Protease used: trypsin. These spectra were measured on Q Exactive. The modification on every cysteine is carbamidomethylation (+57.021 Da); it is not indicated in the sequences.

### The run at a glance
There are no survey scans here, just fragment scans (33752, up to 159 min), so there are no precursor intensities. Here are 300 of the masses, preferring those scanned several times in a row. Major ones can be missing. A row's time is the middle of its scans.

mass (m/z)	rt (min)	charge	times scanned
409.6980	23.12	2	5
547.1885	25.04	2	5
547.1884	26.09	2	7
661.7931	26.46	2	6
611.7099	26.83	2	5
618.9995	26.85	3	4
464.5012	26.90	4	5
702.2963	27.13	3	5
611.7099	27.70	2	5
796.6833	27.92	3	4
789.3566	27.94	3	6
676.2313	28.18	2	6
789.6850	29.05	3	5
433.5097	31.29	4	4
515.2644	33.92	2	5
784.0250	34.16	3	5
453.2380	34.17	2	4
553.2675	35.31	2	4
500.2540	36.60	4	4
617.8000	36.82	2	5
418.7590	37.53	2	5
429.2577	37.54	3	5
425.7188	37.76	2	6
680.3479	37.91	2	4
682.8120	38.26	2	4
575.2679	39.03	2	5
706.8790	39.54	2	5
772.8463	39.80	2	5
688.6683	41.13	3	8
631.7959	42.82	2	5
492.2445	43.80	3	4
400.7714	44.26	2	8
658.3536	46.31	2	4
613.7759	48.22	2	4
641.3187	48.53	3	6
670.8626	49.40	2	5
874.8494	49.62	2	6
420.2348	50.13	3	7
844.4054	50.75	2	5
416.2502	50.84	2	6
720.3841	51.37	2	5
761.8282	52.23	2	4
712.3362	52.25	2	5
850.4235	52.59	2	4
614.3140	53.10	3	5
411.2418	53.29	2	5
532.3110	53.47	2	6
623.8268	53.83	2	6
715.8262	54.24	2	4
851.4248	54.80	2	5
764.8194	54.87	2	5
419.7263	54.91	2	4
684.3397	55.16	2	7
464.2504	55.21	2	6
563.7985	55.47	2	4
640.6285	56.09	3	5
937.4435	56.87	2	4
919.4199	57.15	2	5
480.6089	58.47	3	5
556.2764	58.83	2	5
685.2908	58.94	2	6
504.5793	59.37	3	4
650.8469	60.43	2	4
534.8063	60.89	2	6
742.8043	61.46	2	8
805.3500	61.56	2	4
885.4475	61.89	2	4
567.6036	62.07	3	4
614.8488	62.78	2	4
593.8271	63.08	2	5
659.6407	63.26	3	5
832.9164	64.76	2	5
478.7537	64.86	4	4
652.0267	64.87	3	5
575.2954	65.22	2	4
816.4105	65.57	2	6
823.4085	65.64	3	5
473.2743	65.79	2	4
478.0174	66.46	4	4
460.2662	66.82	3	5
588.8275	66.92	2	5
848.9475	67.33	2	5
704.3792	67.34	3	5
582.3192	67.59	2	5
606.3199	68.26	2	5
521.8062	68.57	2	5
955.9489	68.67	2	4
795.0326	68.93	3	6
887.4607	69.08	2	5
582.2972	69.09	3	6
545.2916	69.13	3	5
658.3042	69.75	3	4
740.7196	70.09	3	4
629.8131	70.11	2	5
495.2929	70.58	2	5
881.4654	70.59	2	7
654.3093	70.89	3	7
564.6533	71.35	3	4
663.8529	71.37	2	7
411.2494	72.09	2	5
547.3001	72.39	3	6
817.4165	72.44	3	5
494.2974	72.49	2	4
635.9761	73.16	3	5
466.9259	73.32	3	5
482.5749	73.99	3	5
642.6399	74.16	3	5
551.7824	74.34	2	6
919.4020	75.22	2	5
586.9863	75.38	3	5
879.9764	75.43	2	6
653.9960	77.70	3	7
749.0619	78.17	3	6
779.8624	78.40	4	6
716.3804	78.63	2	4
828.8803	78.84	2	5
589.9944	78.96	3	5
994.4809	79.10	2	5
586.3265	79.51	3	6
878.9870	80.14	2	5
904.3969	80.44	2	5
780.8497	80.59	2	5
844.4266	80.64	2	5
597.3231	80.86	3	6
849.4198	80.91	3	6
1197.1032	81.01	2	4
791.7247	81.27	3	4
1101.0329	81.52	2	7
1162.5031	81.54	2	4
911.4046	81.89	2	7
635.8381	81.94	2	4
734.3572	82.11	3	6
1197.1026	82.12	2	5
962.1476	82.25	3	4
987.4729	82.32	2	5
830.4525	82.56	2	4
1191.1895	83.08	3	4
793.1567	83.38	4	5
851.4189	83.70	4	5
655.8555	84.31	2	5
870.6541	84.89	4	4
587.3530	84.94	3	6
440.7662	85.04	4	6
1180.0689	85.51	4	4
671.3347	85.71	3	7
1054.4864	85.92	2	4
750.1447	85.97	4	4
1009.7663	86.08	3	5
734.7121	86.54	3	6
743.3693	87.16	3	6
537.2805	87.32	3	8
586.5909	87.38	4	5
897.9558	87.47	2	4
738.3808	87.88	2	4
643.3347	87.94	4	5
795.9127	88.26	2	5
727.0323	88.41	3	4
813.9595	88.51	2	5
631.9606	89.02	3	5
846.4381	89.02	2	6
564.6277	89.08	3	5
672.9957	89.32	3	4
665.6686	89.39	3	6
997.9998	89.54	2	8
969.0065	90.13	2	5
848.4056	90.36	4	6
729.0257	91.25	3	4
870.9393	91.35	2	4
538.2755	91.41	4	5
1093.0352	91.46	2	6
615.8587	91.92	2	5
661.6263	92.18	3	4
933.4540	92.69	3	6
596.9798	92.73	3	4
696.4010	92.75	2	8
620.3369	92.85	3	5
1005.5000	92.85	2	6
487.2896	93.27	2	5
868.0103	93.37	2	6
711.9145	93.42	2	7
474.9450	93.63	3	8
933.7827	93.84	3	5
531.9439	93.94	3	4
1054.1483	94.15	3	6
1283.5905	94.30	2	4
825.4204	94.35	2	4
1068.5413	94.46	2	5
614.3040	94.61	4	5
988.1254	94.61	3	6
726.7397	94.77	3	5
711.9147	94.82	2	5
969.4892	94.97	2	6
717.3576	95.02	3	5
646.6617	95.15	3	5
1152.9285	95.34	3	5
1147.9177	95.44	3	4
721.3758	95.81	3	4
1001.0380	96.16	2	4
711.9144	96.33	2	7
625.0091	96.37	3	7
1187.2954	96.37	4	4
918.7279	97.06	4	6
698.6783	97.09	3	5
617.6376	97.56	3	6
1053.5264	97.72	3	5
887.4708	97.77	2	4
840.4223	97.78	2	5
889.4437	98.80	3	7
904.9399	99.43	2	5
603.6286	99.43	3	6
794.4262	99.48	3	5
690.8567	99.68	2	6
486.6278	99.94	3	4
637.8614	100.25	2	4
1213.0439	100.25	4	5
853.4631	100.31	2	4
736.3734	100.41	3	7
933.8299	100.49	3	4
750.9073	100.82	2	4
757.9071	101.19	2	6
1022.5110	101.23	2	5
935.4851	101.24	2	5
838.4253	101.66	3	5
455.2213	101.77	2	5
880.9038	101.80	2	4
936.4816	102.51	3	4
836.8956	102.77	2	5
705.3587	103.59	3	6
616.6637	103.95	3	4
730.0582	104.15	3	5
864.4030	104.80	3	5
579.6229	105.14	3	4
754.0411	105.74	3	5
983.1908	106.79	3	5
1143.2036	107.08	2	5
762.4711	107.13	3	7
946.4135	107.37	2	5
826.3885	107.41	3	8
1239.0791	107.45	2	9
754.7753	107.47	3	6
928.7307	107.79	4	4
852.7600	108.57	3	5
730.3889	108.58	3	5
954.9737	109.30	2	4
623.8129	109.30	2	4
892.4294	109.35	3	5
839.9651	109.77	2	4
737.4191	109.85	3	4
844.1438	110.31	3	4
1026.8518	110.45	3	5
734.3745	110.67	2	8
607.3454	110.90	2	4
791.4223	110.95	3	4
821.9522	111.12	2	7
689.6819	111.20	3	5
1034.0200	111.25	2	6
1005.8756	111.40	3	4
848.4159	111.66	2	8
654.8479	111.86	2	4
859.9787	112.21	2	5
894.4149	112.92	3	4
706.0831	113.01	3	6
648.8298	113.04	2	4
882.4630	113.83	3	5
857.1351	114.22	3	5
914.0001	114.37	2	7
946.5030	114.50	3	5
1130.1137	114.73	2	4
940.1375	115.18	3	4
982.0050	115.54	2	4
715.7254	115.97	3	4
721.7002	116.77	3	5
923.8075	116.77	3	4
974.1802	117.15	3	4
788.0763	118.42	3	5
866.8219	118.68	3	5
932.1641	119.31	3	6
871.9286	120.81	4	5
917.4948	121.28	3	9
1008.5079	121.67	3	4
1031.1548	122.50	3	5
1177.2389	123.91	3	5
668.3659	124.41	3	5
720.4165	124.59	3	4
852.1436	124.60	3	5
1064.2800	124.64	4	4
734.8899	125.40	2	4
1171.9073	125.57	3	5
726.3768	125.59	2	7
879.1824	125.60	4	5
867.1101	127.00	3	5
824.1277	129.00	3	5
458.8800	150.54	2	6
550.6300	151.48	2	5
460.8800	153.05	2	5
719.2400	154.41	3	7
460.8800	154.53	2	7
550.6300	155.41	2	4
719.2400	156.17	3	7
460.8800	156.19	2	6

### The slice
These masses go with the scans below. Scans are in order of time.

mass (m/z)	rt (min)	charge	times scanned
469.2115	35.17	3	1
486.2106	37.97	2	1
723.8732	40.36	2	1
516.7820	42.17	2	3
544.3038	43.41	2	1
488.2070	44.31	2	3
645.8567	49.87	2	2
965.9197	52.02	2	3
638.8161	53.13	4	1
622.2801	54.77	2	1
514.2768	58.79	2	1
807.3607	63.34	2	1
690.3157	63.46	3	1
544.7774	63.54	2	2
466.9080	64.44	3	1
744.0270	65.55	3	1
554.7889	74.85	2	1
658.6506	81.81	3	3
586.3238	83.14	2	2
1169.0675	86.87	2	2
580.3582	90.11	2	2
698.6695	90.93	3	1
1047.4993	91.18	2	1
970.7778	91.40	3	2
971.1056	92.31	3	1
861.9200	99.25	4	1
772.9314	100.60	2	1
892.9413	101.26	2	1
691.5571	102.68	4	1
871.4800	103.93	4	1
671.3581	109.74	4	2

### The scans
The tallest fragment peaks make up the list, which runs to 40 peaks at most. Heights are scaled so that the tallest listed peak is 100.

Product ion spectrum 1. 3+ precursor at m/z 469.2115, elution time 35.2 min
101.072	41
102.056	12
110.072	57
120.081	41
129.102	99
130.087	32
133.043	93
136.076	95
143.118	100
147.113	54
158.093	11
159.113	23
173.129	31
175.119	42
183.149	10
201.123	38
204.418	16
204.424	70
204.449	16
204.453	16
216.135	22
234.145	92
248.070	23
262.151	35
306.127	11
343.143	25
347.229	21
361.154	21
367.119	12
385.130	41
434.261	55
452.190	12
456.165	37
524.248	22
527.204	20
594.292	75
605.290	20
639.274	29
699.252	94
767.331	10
Identified fragments:
mz,ion
110.072,immonium H
129.102,y_1-H2O
130.087,y_1-NH3
133.043,a_1
147.113,y_1
173.129,internal SL-CO
201.123,internal SL
216.135,y_2-H2O
234.145,y_2
248.070,b_2
343.143,internal ICS-H2O
347.229,y_3
361.154,internal ICS
367.119,b_3-H2O
385.130,b_3
434.261,y_4
456.165,b_4
527.204,b_5
594.292,y_5
699.252,b_7
Assignment: CSHAAGDICSLSK
Confidence in the match: secure

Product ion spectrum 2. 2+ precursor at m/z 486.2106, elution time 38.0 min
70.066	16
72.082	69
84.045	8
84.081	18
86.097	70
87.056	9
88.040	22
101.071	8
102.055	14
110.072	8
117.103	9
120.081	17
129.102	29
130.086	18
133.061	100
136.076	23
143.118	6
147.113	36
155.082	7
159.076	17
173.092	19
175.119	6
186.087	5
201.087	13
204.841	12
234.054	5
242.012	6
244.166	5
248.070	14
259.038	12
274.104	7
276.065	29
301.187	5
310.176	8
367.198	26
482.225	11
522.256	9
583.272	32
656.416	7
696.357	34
Identified fragments:
mz,ion
84.081,immonium K-NH3
86.097,immonium L/I
88.040,a_1
129.102,y_1-H2O
130.086,y_1-NH3
136.076,immonium Y
147.113,y_1
248.070,a_2
274.104,internal TDG
276.065,b_2
310.176,y_2
367.198,y_3
482.225,y_4
583.272,y_5
696.357,y_6
Assignment: DCLTDGYK
Confidence in the match: secure

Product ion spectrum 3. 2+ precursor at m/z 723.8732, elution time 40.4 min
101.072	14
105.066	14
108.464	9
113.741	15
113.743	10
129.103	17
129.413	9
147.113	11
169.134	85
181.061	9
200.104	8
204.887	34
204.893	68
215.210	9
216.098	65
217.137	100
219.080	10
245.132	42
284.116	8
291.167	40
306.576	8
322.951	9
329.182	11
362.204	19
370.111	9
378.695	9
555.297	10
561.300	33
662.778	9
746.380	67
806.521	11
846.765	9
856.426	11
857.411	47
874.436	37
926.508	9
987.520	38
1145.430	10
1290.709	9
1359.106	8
Identified fragments:
mz,ion
101.072,immonium Q
129.103,y_1-H2O
147.113,y_1
200.104,internal QA
216.098,internal SQ
217.137,a_2
219.080,internal MS
245.132,b_2
291.167,y_3
329.182,internal SQL
362.204,y_4
555.297,b_5-H2O
561.300,y_6
746.380,y_8
856.426,y_9-H2O
857.411,y_9-NH3
874.436,y_9
987.520,y_10
Assignment: LMSQLQGQAQAGSK
Confidence in the match: secure

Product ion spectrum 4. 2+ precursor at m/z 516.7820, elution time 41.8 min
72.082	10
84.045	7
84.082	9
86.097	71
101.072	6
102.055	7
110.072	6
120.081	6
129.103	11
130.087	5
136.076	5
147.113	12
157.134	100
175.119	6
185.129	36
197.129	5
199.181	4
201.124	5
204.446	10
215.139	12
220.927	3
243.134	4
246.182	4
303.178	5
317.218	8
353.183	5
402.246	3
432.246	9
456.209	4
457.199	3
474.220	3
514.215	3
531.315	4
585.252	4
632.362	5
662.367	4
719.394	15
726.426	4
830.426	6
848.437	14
Identified fragments:
mz,ion
72.082,immonium V
84.045,immonium E-H2O
84.082,immonium K-NH3
86.097,immonium L/I
102.055,immonium E
129.103,y_1-H2O
130.087,y_1-NH3
147.113,y_1
157.134,a_2
185.129,b_2
201.124,internal TV
215.139,internal LE-CO
243.134,internal LE
246.182,y_2
317.218,y_3
432.246,y_4
531.315,y_5
632.362,y_6
719.394,y_7
830.426,y_8-H2O
848.437,y_8
Assignment: ALESTVDAVK
Confidence in the match: secure

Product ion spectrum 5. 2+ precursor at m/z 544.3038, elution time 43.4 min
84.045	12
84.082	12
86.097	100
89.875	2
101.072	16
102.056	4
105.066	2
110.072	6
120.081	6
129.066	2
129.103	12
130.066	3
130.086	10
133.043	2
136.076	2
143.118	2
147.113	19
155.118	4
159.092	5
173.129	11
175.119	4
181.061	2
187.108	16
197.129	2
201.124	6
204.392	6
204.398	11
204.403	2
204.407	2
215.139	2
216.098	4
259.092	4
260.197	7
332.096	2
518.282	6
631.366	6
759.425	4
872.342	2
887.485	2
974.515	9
Identified fragments:
mz,ion
84.045,immonium E-H2O
84.082,immonium K-NH3
86.097,immonium L/I
101.072,immonium Q
102.056,immonium E
129.103,y_1-H2O
130.086,y_1-NH3
147.113,y_1
173.129,a_2
201.124,b_2
216.098,internal SQ
259.092,internal Q(+0.98)E
260.197,y_2
518.282,y_4
631.366,y_5
759.425,y_6
887.485,y_7
974.515,y_8
Assignment: ISQQIQ(+0.98)EIK
Confidence in the match: secure

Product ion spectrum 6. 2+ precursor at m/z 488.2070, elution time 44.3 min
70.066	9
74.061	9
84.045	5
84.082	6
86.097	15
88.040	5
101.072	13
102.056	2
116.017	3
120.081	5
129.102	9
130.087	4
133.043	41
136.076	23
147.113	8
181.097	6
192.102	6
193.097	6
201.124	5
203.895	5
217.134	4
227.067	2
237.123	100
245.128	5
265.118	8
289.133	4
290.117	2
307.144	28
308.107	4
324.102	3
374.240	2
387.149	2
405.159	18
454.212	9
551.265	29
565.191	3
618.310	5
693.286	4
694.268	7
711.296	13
Identified fragments:
mz,ion
70.066,immonium P
74.061,a_1
84.082,immonium K-NH3
120.081,immonium F
129.102,y_1-H2O
130.087,y_1-NH3
133.043,immonium C(cam)
136.076,immonium Y
147.113,y_1
217.134,internal PF-CO
237.123,a_2
245.128,internal PF
265.118,b_2
289.133,y_2-H2O
290.117,y_2-NH3
307.144,y_2
308.107,internal FC
324.102,internal YC
405.159,internal CPF
454.212,y_3
551.265,y_4
565.191,internal CPFC
694.268,y_5-NH3
711.296,y_5
Assignment: TYCPFCK
Confidence in the match: secure

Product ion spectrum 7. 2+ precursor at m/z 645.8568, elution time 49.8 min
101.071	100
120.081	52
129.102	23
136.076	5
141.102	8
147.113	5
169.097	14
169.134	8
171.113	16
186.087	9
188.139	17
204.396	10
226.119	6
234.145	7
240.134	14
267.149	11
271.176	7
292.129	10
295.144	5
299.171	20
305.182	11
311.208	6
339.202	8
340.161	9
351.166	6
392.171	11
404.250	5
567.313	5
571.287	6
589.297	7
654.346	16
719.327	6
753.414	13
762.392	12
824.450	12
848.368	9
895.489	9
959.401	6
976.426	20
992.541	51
Identified fragments:
mz,ion
101.071,immonium Q
129.102,y_1-H2O
136.076,immonium Y
147.113,y_1
171.113,b_2
234.145,y_2
240.134,internal PAA
271.176,a_3
299.171,b_3
305.182,y_3
339.202,internal PAAV
404.250,y_4
567.313,y_5
589.297,internal PAAVSY
654.346,y_6
753.414,y_7
824.450,y_8
895.489,y_9
992.541,y_10
Assignment: IGQPAAVSYVASK
Confidence in the match: secure

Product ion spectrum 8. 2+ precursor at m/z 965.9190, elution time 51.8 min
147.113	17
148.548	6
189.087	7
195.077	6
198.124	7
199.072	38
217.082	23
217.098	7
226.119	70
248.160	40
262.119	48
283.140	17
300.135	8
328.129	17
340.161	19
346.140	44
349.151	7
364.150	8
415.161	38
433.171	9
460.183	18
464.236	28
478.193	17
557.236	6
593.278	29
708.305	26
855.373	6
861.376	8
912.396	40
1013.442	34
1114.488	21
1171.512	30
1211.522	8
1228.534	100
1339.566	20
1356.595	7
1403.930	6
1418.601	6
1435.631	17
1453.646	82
Identified fragments:
mz,ion
147.113,y_1
189.087,a_2
198.124,internal PQ-CO
199.072,b_2-H2O
217.082,b_2
226.119,internal PQ
248.160,y_2
262.119,internal FN
283.140,internal PQG
340.161,internal NPQ
346.140,b_3-H2O
349.151,internal SFN
364.150,b_3
460.183,b_4-H2O
464.236,y_4
478.193,b_4
557.236,b_5-H2O
593.278,y_5
708.305,y_6
855.373,y_7
912.396,y_8
1013.442,y_9
1114.488,y_10
1171.512,y_11
1228.534,y_12
1339.566,y_13-NH3
1356.595,y_13
1435.631,y_14-H2O
1453.646,y_14
Assignment: ESFNPQGGTTGFDESETK
Confidence in the match: secure

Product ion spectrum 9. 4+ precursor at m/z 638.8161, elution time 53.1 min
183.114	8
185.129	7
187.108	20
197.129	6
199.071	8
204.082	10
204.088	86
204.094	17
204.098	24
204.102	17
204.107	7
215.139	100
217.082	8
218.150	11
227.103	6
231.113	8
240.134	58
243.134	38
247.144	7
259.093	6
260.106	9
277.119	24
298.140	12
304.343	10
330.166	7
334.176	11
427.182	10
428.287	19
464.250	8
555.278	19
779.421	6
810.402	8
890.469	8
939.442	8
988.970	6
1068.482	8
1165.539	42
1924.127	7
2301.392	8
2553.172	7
Identified fragments:
mz,ion
183.114,y_3++
215.139,a_2
218.150,y_2
243.134,b_2
298.140,internal PAE
330.166,b_3
334.176,internal SVF
427.182,internal PAEE
555.278,internal PAEEK
810.402,y_7
939.442,y_8
988.970,y_17++
1068.482,y_9
1165.539,y_10
Assignment: IESVFEKPAEEKPEEEQSTFAK
Confidence in the match: probable

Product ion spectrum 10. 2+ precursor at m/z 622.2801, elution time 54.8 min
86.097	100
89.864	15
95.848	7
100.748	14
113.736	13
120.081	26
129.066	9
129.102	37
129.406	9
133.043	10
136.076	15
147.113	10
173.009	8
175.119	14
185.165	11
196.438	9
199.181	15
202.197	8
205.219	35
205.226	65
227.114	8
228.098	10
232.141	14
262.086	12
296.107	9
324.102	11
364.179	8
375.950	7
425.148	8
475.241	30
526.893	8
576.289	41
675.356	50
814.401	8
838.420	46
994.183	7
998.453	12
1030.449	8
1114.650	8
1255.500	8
Identified fragments:
mz,ion
133.043,immonium C(cam)
136.076,immonium Y
175.119,y_1
228.098,b_3-H2O
232.141,y_2
425.148,internal TCY
475.241,y_4
576.289,y_5
675.356,y_6
838.420,y_7
998.453,y_8
Assignment: GSTCYVTGWGR
Confidence in the match: secure

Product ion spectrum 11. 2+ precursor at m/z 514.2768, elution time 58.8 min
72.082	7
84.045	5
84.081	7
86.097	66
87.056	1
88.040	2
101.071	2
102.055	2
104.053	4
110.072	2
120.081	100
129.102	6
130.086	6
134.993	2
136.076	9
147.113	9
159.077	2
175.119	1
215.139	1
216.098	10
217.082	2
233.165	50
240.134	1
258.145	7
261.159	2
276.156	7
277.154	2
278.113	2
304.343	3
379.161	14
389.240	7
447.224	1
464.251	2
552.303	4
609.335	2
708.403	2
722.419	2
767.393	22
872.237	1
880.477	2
Identified fragments:
mz,ion
84.045,immonium E-H2O
84.081,immonium K-NH3
86.097,immonium L/I
87.056,immonium N
102.055,immonium E
120.081,immonium F
129.102,y_1-H2O
130.086,y_1-NH3
136.076,immonium Y
147.113,y_1
215.139,internal IT
216.098,internal TN
233.165,a_2
258.145,y_2-H2O
261.159,b_2
276.156,y_2
277.154,internal YI
278.113,internal NY
379.161,internal TNY
389.240,y_3
552.303,y_4
767.393,y_6
880.477,y_7
Assignment: FITNYIEK
Confidence in the match: favoured
Other candidates: FITNYLEK [outside chance]

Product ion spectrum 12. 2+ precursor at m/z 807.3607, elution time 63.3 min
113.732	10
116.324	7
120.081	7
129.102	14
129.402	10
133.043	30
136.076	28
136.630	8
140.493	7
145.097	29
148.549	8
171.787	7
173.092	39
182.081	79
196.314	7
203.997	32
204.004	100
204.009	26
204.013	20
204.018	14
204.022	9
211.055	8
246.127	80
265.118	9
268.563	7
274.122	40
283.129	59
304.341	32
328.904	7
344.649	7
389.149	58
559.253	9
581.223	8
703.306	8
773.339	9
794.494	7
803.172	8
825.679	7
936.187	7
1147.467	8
Identified fragments:
mz,ion
133.043,a_1
136.076,immonium Y
145.097,internal AT-CO
173.092,internal AT
182.081,y_1
246.127,a_2
265.118,y_2-H2O
274.122,b_2
283.129,y_2
389.149,b_3
559.253,b_5
703.306,b_7
1147.467,b_12
Assignment: CLDVAGSEGSGNIATY
Confidence in the match: probable

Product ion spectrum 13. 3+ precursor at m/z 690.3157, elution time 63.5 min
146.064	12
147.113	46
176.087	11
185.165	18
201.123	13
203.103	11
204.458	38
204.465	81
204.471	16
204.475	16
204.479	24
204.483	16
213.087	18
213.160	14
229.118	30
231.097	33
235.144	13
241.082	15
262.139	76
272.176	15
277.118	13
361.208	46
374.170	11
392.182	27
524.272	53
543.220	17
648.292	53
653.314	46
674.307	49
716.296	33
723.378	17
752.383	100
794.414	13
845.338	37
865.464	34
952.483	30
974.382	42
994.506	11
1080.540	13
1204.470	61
Identified fragments:
mz,ion
147.113,y_1
185.165,internal IV-CO
201.123,internal VE-CO
203.103,internal ET-CO
213.087,internal ET-H2O
213.160,internal IV
229.118,internal VE
231.097,internal ET
262.139,y_2
361.208,y_3
374.170,internal VEY-H2O
392.182,internal VEY
524.272,y_4
653.314,y_5
716.296,b_6
752.383,y_6
845.338,b_7
865.464,y_7
974.382,b_8
994.506,y_8
1204.470,b_10
Assignment: SNRNEDEETEIVEYVDK
Confidence in the match: secure

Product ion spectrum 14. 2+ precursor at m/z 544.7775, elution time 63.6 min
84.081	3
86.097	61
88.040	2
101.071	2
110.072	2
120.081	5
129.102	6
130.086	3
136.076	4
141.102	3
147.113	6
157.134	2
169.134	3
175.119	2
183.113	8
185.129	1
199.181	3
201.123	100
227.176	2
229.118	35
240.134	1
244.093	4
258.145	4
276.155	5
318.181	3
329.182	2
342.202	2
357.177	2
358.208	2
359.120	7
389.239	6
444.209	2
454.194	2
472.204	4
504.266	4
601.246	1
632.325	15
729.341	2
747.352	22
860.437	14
Identified fragments:
mz,ion
84.081,immonium K-NH3
86.097,immonium L/I
88.040,a_1
129.102,y_1-H2O
130.086,y_1-NH3
147.113,y_1
199.181,internal LL-CO
201.123,a_2
227.176,internal LL
229.118,b_2
244.093,internal DGA
258.145,y_2-H2O
276.155,y_2
342.202,b_3
357.177,internal LDGA
359.120,internal DGAD
389.239,y_3
504.266,y_4
632.325,y_6
729.341,y_7-H2O
747.352,y_7
860.437,y_8
Assignment: DLLDGADLEK
Confidence in the match: secure

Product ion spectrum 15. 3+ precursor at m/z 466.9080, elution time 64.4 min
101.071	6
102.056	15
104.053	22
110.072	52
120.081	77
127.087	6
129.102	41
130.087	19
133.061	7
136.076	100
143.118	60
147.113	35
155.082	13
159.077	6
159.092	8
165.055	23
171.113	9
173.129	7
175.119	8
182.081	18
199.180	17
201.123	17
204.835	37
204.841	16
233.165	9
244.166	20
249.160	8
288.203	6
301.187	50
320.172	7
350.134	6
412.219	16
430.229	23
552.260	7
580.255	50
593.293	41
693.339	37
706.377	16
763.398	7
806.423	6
Identified fragments:
mz,ion
102.056,immonium E
104.053,immonium M
127.087,internal GP-CO
129.102,y_1-H2O
130.087,y_1-NH3
136.076,immonium Y
147.113,y_1
155.082,internal GP
244.166,y_2
301.187,y_3
320.172,b_2
350.134,internal YEG
412.219,y_4-H2O
430.229,y_4
552.260,a_4
580.255,b_4
593.293,y_5
693.339,b_5
706.377,y_6
806.423,b_6
Assignment: YRMELLYEGPK
Confidence in the match: secure

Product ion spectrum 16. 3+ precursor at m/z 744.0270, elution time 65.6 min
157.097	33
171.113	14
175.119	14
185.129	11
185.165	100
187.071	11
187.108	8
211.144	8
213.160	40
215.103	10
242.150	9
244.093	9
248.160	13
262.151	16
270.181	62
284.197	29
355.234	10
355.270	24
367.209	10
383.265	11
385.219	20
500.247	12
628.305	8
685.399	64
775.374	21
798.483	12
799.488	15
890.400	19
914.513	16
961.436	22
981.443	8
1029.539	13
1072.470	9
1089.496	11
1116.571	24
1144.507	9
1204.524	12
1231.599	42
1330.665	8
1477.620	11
Identified fragments:
mz,ion
157.097,internal VG
171.113,internal GL
185.129,internal LA
185.165,a_2
187.071,internal GE
213.160,b_2
242.150,internal LAG
244.093,internal DQ
248.160,y_2
270.181,b_3
284.197,internal GLL
355.234,internal GLLA
355.270,a_4
367.209,y_3-H2O
383.265,b_4
385.219,y_3
500.247,y_4
628.305,y_5
775.374,y_6
890.400,y_7
961.436,y_8
1072.470,y_9-NH3
1089.496,y_9
1204.524,y_10
1477.620,y_13
Assignment: LVGLLAGEGDTDQADFQDHTK
Confidence in the match: secure

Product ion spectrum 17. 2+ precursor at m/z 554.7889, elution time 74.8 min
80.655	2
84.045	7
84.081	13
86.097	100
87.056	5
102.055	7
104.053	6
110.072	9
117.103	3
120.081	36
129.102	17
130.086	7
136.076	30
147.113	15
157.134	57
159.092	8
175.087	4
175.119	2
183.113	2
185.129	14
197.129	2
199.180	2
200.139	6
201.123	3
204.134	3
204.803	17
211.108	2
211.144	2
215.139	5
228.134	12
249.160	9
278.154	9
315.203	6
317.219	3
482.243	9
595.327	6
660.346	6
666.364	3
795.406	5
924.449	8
Identified fragments:
mz,ion
84.045,immonium E-H2O
84.081,immonium K-NH3
86.097,immonium L/I
102.055,immonium E
104.053,immonium M
120.081,immonium F
129.102,y_1-H2O
130.086,y_1-NH3
147.113,y_1
157.134,a_2
185.129,b_2
278.154,y_2
482.243,y_4
595.327,y_5
666.364,y_6
795.406,y_7
924.449,y_8
Assignment: ALEEALGFMK
Confidence in the match: secure

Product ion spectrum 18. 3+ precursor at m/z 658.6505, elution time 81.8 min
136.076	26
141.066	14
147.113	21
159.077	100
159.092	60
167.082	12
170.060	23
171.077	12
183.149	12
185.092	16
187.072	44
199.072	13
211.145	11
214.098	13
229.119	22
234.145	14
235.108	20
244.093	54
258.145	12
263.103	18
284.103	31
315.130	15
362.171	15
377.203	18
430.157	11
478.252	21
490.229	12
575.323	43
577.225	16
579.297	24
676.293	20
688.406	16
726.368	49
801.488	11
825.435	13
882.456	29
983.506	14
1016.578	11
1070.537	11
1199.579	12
Identified fragments:
mz,ion
147.113,y_1
159.077,a_2
187.072,b_2
229.119,internal VE
235.108,internal DF-CO
244.093,b_3
258.145,y_2-H2O
263.103,internal DF
315.130,b_4
362.171,internal DFV
377.203,y_3
430.157,b_5
478.252,y_4
577.225,b_6
579.297,y_5
676.293,b_7
726.368,y_6
825.435,y_7
882.456,y_8
983.506,y_9
1070.537,y_10
1199.579,y_11
Assignment: DAGADFVVESTGVFTTTEK
Confidence in the match: secure

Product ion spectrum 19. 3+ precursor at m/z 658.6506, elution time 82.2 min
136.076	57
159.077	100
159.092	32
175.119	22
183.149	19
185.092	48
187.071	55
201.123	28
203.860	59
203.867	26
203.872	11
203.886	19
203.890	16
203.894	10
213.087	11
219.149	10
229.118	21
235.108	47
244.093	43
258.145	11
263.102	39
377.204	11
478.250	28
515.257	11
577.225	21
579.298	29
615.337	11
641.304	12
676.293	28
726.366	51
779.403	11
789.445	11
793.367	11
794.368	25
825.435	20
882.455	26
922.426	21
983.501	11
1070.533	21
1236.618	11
The same precursor as scan 18 and at about the same time. Shared peaks include that scan's y_3, y_4, y_5, y_6, y_7, y_8, y_9 and y_10.
Identified fragments:
mz,ion
159.077,a_2
187.071,b_2
201.123,internal VE-CO
229.118,internal VE
235.108,internal DF-CO
244.093,b_3
258.145,y_2-H2O
263.102,internal DF
377.204,y_3
478.250,y_4
577.225,b_6
579.298,y_5
676.293,b_7
726.366,y_6
825.435,y_7
882.455,y_8
983.501,y_9
1070.533,y_10
Assignment: DAGADFVVESTGVFTTTEK
Confidence in the match: secure

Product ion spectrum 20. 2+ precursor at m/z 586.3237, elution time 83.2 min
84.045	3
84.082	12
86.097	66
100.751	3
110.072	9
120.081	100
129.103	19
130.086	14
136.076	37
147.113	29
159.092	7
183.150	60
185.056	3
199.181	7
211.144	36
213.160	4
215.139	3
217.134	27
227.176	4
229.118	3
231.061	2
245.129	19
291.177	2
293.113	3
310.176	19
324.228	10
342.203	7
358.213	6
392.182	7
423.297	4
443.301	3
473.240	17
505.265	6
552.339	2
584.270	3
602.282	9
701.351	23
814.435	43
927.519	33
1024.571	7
Identified fragments:
mz,ion
84.045,immonium E-H2O
84.082,immonium K-NH3
86.097,immonium L/I
120.081,immonium F
129.103,y_1-H2O
130.086,y_1-NH3
136.076,immonium Y
147.113,y_1
183.150,internal PL-CO
199.181,internal LL-CO
211.144,internal PL
213.160,internal LV
217.134,a_2
227.176,internal LL
229.118,internal VE
245.129,b_2
293.113,internal EY
310.176,y_2
324.228,internal PLL
342.203,internal LVE
358.213,b_3
392.182,internal VEY
423.297,internal PLLV
473.240,y_3
505.265,internal LVEY
552.339,internal PLLVE
584.270,y_4-H2O
602.282,y_4
701.351,y_5
814.435,y_6
927.519,y_7
1024.571,y_8
Assignment: FPLLVEYYK
Confidence in the match: secure

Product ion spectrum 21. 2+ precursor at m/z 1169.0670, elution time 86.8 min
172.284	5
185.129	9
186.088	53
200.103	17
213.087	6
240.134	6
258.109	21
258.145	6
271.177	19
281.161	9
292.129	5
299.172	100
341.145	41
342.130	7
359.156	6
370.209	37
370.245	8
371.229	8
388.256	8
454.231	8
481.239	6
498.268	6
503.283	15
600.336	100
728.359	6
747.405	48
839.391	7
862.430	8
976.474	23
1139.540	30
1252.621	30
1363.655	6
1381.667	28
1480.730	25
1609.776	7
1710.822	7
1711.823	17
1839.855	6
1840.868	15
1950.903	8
Identified fragments:
mz,ion
185.129,internal AL
186.088,b_2
200.103,internal AQ
213.087,internal PD
258.109,internal QE
271.177,a_3
281.161,b_3-H2O
299.172,b_3
341.145,internal PDQ
359.156,internal QET
370.209,b_4
370.245,y_3-H2O
371.229,y_3-NH3
388.256,y_3
454.231,internal PDQI
481.239,b_5-NH3
498.268,b_5
503.283,y_4
600.336,y_5
728.359,b_7
747.405,y_6
839.391,b_8-H2O
862.430,y_7
976.474,y_8
1139.540,y_9
1252.621,y_10
1363.655,y_11-H2O
1381.667,y_11
1480.730,y_12
1609.776,y_13
1710.822,y_14
1839.855,y_15
1950.903,y_16-NH3
Assignment: NALAQETEVELYNDFPDQIK
Confidence in the match: secure

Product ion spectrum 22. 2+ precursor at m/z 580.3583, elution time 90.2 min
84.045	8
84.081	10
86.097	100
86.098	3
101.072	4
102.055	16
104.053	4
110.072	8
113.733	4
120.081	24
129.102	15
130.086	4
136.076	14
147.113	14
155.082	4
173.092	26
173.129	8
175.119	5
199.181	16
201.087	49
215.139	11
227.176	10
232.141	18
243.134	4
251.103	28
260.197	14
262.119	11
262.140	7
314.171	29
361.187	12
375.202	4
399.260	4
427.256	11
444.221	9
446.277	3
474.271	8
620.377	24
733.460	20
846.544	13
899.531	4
Identified fragments:
mz,ion
84.045,immonium E-H2O
84.081,immonium K-NH3
86.097,immonium L/I
102.055,immonium E
120.081,immonium F
129.102,y_1-H2O
130.086,y_1-NH3
147.113,y_1
173.092,a_2
199.181,internal IL-CO
201.087,b_2
215.139,internal EI-CO
227.176,internal IL
243.134,internal EI
260.197,y_2
262.119,internal GGF
314.171,b_3
361.187,internal GGFV
375.202,internal LGGF
399.260,a_4
427.256,b_4
620.377,y_6
733.460,y_7
846.544,y_8
Assignment: AEILLGGFVIK
Confidence in the match: secure

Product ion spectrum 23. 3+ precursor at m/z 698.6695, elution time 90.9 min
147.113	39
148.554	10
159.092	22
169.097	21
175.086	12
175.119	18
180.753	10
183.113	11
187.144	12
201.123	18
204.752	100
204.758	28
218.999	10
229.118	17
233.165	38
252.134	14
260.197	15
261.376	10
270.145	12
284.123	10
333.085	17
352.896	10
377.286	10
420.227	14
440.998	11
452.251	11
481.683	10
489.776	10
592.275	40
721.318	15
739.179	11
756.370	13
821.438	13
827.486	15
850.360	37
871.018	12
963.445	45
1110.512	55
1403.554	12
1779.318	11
Identified fragments:
mz,ion
147.113,y_1
201.123,a_2
229.118,b_2
252.134,internal PAT-H2O
260.197,y_2
270.145,internal PAT
284.123,internal DPA
333.085,internal GDC
420.227,y_3
592.275,y_5
721.318,y_6
850.360,y_7
963.445,y_8
1110.512,y_9
Assignment: IDPATLCNVFIEEGDCIK
Confidence in the match: secure

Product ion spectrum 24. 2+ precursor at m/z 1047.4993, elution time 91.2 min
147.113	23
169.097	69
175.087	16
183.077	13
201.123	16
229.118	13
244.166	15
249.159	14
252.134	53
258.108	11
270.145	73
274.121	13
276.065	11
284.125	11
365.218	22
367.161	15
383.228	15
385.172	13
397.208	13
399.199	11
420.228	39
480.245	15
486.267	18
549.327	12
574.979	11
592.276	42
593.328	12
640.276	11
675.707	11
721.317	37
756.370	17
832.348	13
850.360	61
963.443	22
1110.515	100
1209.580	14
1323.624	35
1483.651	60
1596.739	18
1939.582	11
The same neutral mass as scan 23, at another charge and at about the same time. The peaks in common include that scan's b_2, y_1, y_3, y_5, y_6, y_7, y_8 and y_9.
Identified fragments:
mz,ion
147.113,y_1
169.097,internal PA
201.123,a_2
229.118,b_2
252.134,internal PAT-H2O
270.145,internal PAT
274.121,internal LC
276.065,internal DC
284.125,internal DPA
383.228,internal PATL
385.172,internal DPAT
397.208,b_4
420.228,y_3
480.245,b_5-H2O
592.276,y_5
593.328,b_6-H2O
721.317,y_6
832.348,y_7-H2O
850.360,y_7
963.443,y_8
1110.515,y_9
1209.580,y_10
1323.624,y_11
1483.651,y_12
1596.739,y_13
Assignment: IDPATLCNVFIEEGDCIK
Confidence in the match: secure

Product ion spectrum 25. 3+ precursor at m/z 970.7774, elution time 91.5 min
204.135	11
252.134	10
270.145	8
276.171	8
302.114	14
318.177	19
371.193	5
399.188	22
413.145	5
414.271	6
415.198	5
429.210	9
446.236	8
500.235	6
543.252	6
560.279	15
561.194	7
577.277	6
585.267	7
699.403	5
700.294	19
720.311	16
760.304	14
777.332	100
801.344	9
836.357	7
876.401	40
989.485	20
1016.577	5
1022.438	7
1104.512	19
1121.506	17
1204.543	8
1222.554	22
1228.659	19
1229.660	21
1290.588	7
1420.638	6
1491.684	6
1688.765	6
Identified fragments:
mz,ion
204.135,y_2
252.134,internal PTA-H2O
270.145,internal PTA
276.171,b_2
302.114,internal WD
318.177,y_3
371.193,internal TPTA
399.188,internal PTAE
415.198,internal WDL
429.210,y_4-NH3
446.236,y_4
543.252,y_5-NH3
560.279,y_5
577.277,b_4
585.267,internal PTAEW
700.294,internal PTAEWD
720.311,y_6
760.304,y_7-NH3
777.332,y_7
836.357,b_7
876.401,y_8
989.485,y_9
1022.438,b_8
1104.512,y_10
1121.506,b_9
1204.543,b_10-H2O
1222.554,b_10
1290.588,y_11
1491.684,b_13
1688.765,y_15
Assignment: FKWDSGDWVTPTAEWDLVGCNQNGK
Confidence in the match: secure

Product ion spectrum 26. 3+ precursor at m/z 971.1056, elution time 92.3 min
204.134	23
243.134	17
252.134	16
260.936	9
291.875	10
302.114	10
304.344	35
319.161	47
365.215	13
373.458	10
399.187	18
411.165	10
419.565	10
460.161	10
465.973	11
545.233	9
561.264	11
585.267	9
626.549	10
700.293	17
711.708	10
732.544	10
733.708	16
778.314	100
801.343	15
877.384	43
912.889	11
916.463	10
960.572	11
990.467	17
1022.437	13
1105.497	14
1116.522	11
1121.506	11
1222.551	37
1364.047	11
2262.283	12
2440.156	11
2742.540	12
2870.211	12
Compared with scan 25, the neutral mass is about 0.98 Da heavier. The peaks in common include that scan's b_8, b_9, b_10 and y_2. Moved by the same mass: scan 25's y_3 to 319.161, y_5 to 561.264, y_7 to 778.314, y_8 to 877.384, y_9 to 990.467.
Identified fragments:
mz,ion
204.134,y_2
302.114,internal WD
319.161,y_3
399.187,internal PTAE
460.161,internal GCNQ
561.264,y_5
585.267,internal PTAEW
700.293,internal PTAEWD
778.314,y_7
877.384,y_8
990.467,y_9
1022.437,b_8
1105.497,y_10
1121.506,b_9
1222.551,b_10
Assignment: FKWDSGDWVTPTAEWDLVGCNQN(+0.98)GK
Confidence in the match: probable

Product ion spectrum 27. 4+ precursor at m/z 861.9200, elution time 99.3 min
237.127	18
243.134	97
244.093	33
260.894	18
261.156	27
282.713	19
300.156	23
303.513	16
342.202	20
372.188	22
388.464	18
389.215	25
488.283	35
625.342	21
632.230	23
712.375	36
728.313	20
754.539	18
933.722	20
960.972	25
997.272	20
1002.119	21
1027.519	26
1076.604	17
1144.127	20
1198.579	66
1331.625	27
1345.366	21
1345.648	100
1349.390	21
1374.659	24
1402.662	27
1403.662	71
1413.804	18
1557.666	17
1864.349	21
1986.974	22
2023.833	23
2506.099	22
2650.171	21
Identified fragments:
mz,ion
244.093,internal DGA
261.156,y_2
300.156,b_3
342.202,internal LEV
372.188,y_3-NH3
389.215,y_3
488.283,y_4
625.342,y_5
712.375,y_6
1027.519,y_9
1198.579,y_11
1331.625,b_12
1345.648,y_12
1374.659,a_13
1402.662,b_13
Assignment: ALDALREFNEDGALEVLDQFGNSDLSHVQNK
Confidence in the match: probable

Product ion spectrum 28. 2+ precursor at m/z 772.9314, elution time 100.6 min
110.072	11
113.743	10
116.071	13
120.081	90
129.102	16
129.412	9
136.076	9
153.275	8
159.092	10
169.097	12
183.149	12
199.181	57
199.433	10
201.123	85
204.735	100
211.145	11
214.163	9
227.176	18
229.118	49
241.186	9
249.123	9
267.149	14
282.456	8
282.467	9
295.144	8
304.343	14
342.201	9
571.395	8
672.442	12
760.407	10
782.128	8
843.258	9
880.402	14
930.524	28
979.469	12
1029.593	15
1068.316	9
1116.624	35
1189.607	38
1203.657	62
Identified fragments:
mz,ion
201.123,a_2
229.118,b_2
342.201,b_3
571.395,y_5
672.442,y_6
930.524,y_8
1029.593,y_9
1116.624,y_10
1203.657,y_11
Assignment: DLISSVEETGLILR
Confidence in the match: secure

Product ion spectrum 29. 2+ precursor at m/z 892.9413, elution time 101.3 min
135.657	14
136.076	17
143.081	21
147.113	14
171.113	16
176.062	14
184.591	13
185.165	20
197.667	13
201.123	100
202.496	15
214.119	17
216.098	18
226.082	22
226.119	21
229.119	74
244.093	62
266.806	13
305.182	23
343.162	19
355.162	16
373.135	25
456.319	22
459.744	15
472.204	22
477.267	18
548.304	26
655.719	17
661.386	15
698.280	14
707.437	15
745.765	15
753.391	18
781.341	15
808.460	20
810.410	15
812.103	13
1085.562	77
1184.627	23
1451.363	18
Identified fragments:
mz,ion
136.076,immonium Y
147.113,y_1
201.123,a_2
216.098,internal NE-CO
226.082,internal NE-H2O
229.119,b_2
244.093,internal NE
305.182,y_3
343.162,b_3
373.135,internal NEE
472.204,b_4
477.267,y_5
548.304,y_6
661.386,y_7
808.460,y_8
1085.562,y_10
1184.627,y_11
Assignment: DINEEVYNFLATASAK
Confidence in the match: secure

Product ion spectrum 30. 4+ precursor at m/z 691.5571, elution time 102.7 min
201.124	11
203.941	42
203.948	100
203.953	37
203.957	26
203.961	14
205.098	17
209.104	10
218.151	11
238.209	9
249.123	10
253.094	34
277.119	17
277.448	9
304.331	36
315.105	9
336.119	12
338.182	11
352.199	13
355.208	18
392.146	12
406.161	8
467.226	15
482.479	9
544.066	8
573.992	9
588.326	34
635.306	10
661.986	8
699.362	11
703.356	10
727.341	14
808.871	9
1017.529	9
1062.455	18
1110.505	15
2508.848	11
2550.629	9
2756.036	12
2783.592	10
Identified fragments:
mz,ion
338.182,y_2
352.199,b_3
467.226,b_4
588.326,y_4
703.356,y_5
727.341,b_6
1062.455,b_9
1110.505,y_8
Assignment: TIHDPYYGDISDFEEMFDHIYR
Confidence in the match: probable

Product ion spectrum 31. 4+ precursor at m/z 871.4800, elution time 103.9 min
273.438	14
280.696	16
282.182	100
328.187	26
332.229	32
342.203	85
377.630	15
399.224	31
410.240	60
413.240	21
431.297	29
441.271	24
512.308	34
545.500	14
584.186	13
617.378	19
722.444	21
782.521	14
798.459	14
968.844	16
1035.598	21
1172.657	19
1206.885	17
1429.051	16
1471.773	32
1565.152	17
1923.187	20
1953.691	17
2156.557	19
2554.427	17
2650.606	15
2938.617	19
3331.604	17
Identified fragments:
mz,ion
282.182,internal APL
328.187,internal VEV
332.229,y_3
342.203,b_3
399.224,internal VEVA
410.240,internal PLAQ
431.297,y_4
441.271,b_4
512.308,b_5
617.378,y_5
722.444,b_7
1035.598,y_9
1172.657,y_10
1471.773,y_13
Assignment: IVEVAPLAQSLNTSDVFLLNNAHASFLWVGKK isolated at M+1
Confidence in the match: probable

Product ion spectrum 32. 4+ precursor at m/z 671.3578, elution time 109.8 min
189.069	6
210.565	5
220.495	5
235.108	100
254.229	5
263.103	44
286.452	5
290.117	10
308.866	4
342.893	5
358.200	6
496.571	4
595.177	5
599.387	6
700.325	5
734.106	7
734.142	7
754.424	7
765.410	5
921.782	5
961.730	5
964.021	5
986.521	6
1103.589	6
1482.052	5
Identified fragments: nothing assigned
Assignment: unidentified

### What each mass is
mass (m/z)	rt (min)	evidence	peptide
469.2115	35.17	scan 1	CSHAAGDICSLSK
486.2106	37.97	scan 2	DCLTDGYK
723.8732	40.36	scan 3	LMSQLQGQAQAGSK
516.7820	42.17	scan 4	ALESTVDAVK
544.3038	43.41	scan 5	ISQQIQ(+0.98)EIK
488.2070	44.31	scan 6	TYCPFCK
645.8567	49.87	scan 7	IGQPAAVSYVASK
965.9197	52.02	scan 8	ESFNPQGGTTGFDESETK
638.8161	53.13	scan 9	IESVFEKPAEEKPEEEQSTFAK
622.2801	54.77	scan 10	GSTCYVTGWGR
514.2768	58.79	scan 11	FITNYIEK (I or L uncertain)
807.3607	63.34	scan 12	CLDVAGSEGSGNIATY
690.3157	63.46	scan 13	SNRNEDEETEIVEYVDK
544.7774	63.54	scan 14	DLLDGADLEK
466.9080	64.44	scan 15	YRMELLYEGPK
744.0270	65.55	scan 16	LVGLLAGEGDTDQADFQDHTK
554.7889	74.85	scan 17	ALEEALGFMK
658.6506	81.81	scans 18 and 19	DAGADFVVESTGVFTTTEK
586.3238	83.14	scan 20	FPLLVEYYK
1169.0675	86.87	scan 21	NALAQETEVELYNDFPDQIK
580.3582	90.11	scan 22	AEILLGGFVIK
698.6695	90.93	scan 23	IDPATLCNVFIEEGDCIK
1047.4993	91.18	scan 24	IDPATLCNVFIEEGDCIK
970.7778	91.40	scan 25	FKWDSGDWVTPTAEWDLVGCNQNGK
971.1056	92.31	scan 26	FKWDSGDWVTPTAEWDLVGCNQN(+0.98)GK
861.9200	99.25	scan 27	ALDALREFNEDGALEVLDQFGNSDLSHVQNK
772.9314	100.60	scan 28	DLISSVEETGLILR
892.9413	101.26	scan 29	DINEEVYNFLATASAK
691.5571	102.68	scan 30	TIHDPYYGDISDFEEMFDHIYR
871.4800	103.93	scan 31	IVEVAPLAQSLNTSDVFLLNNAHASFLWVGKK isolated at M+1
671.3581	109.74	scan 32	unknown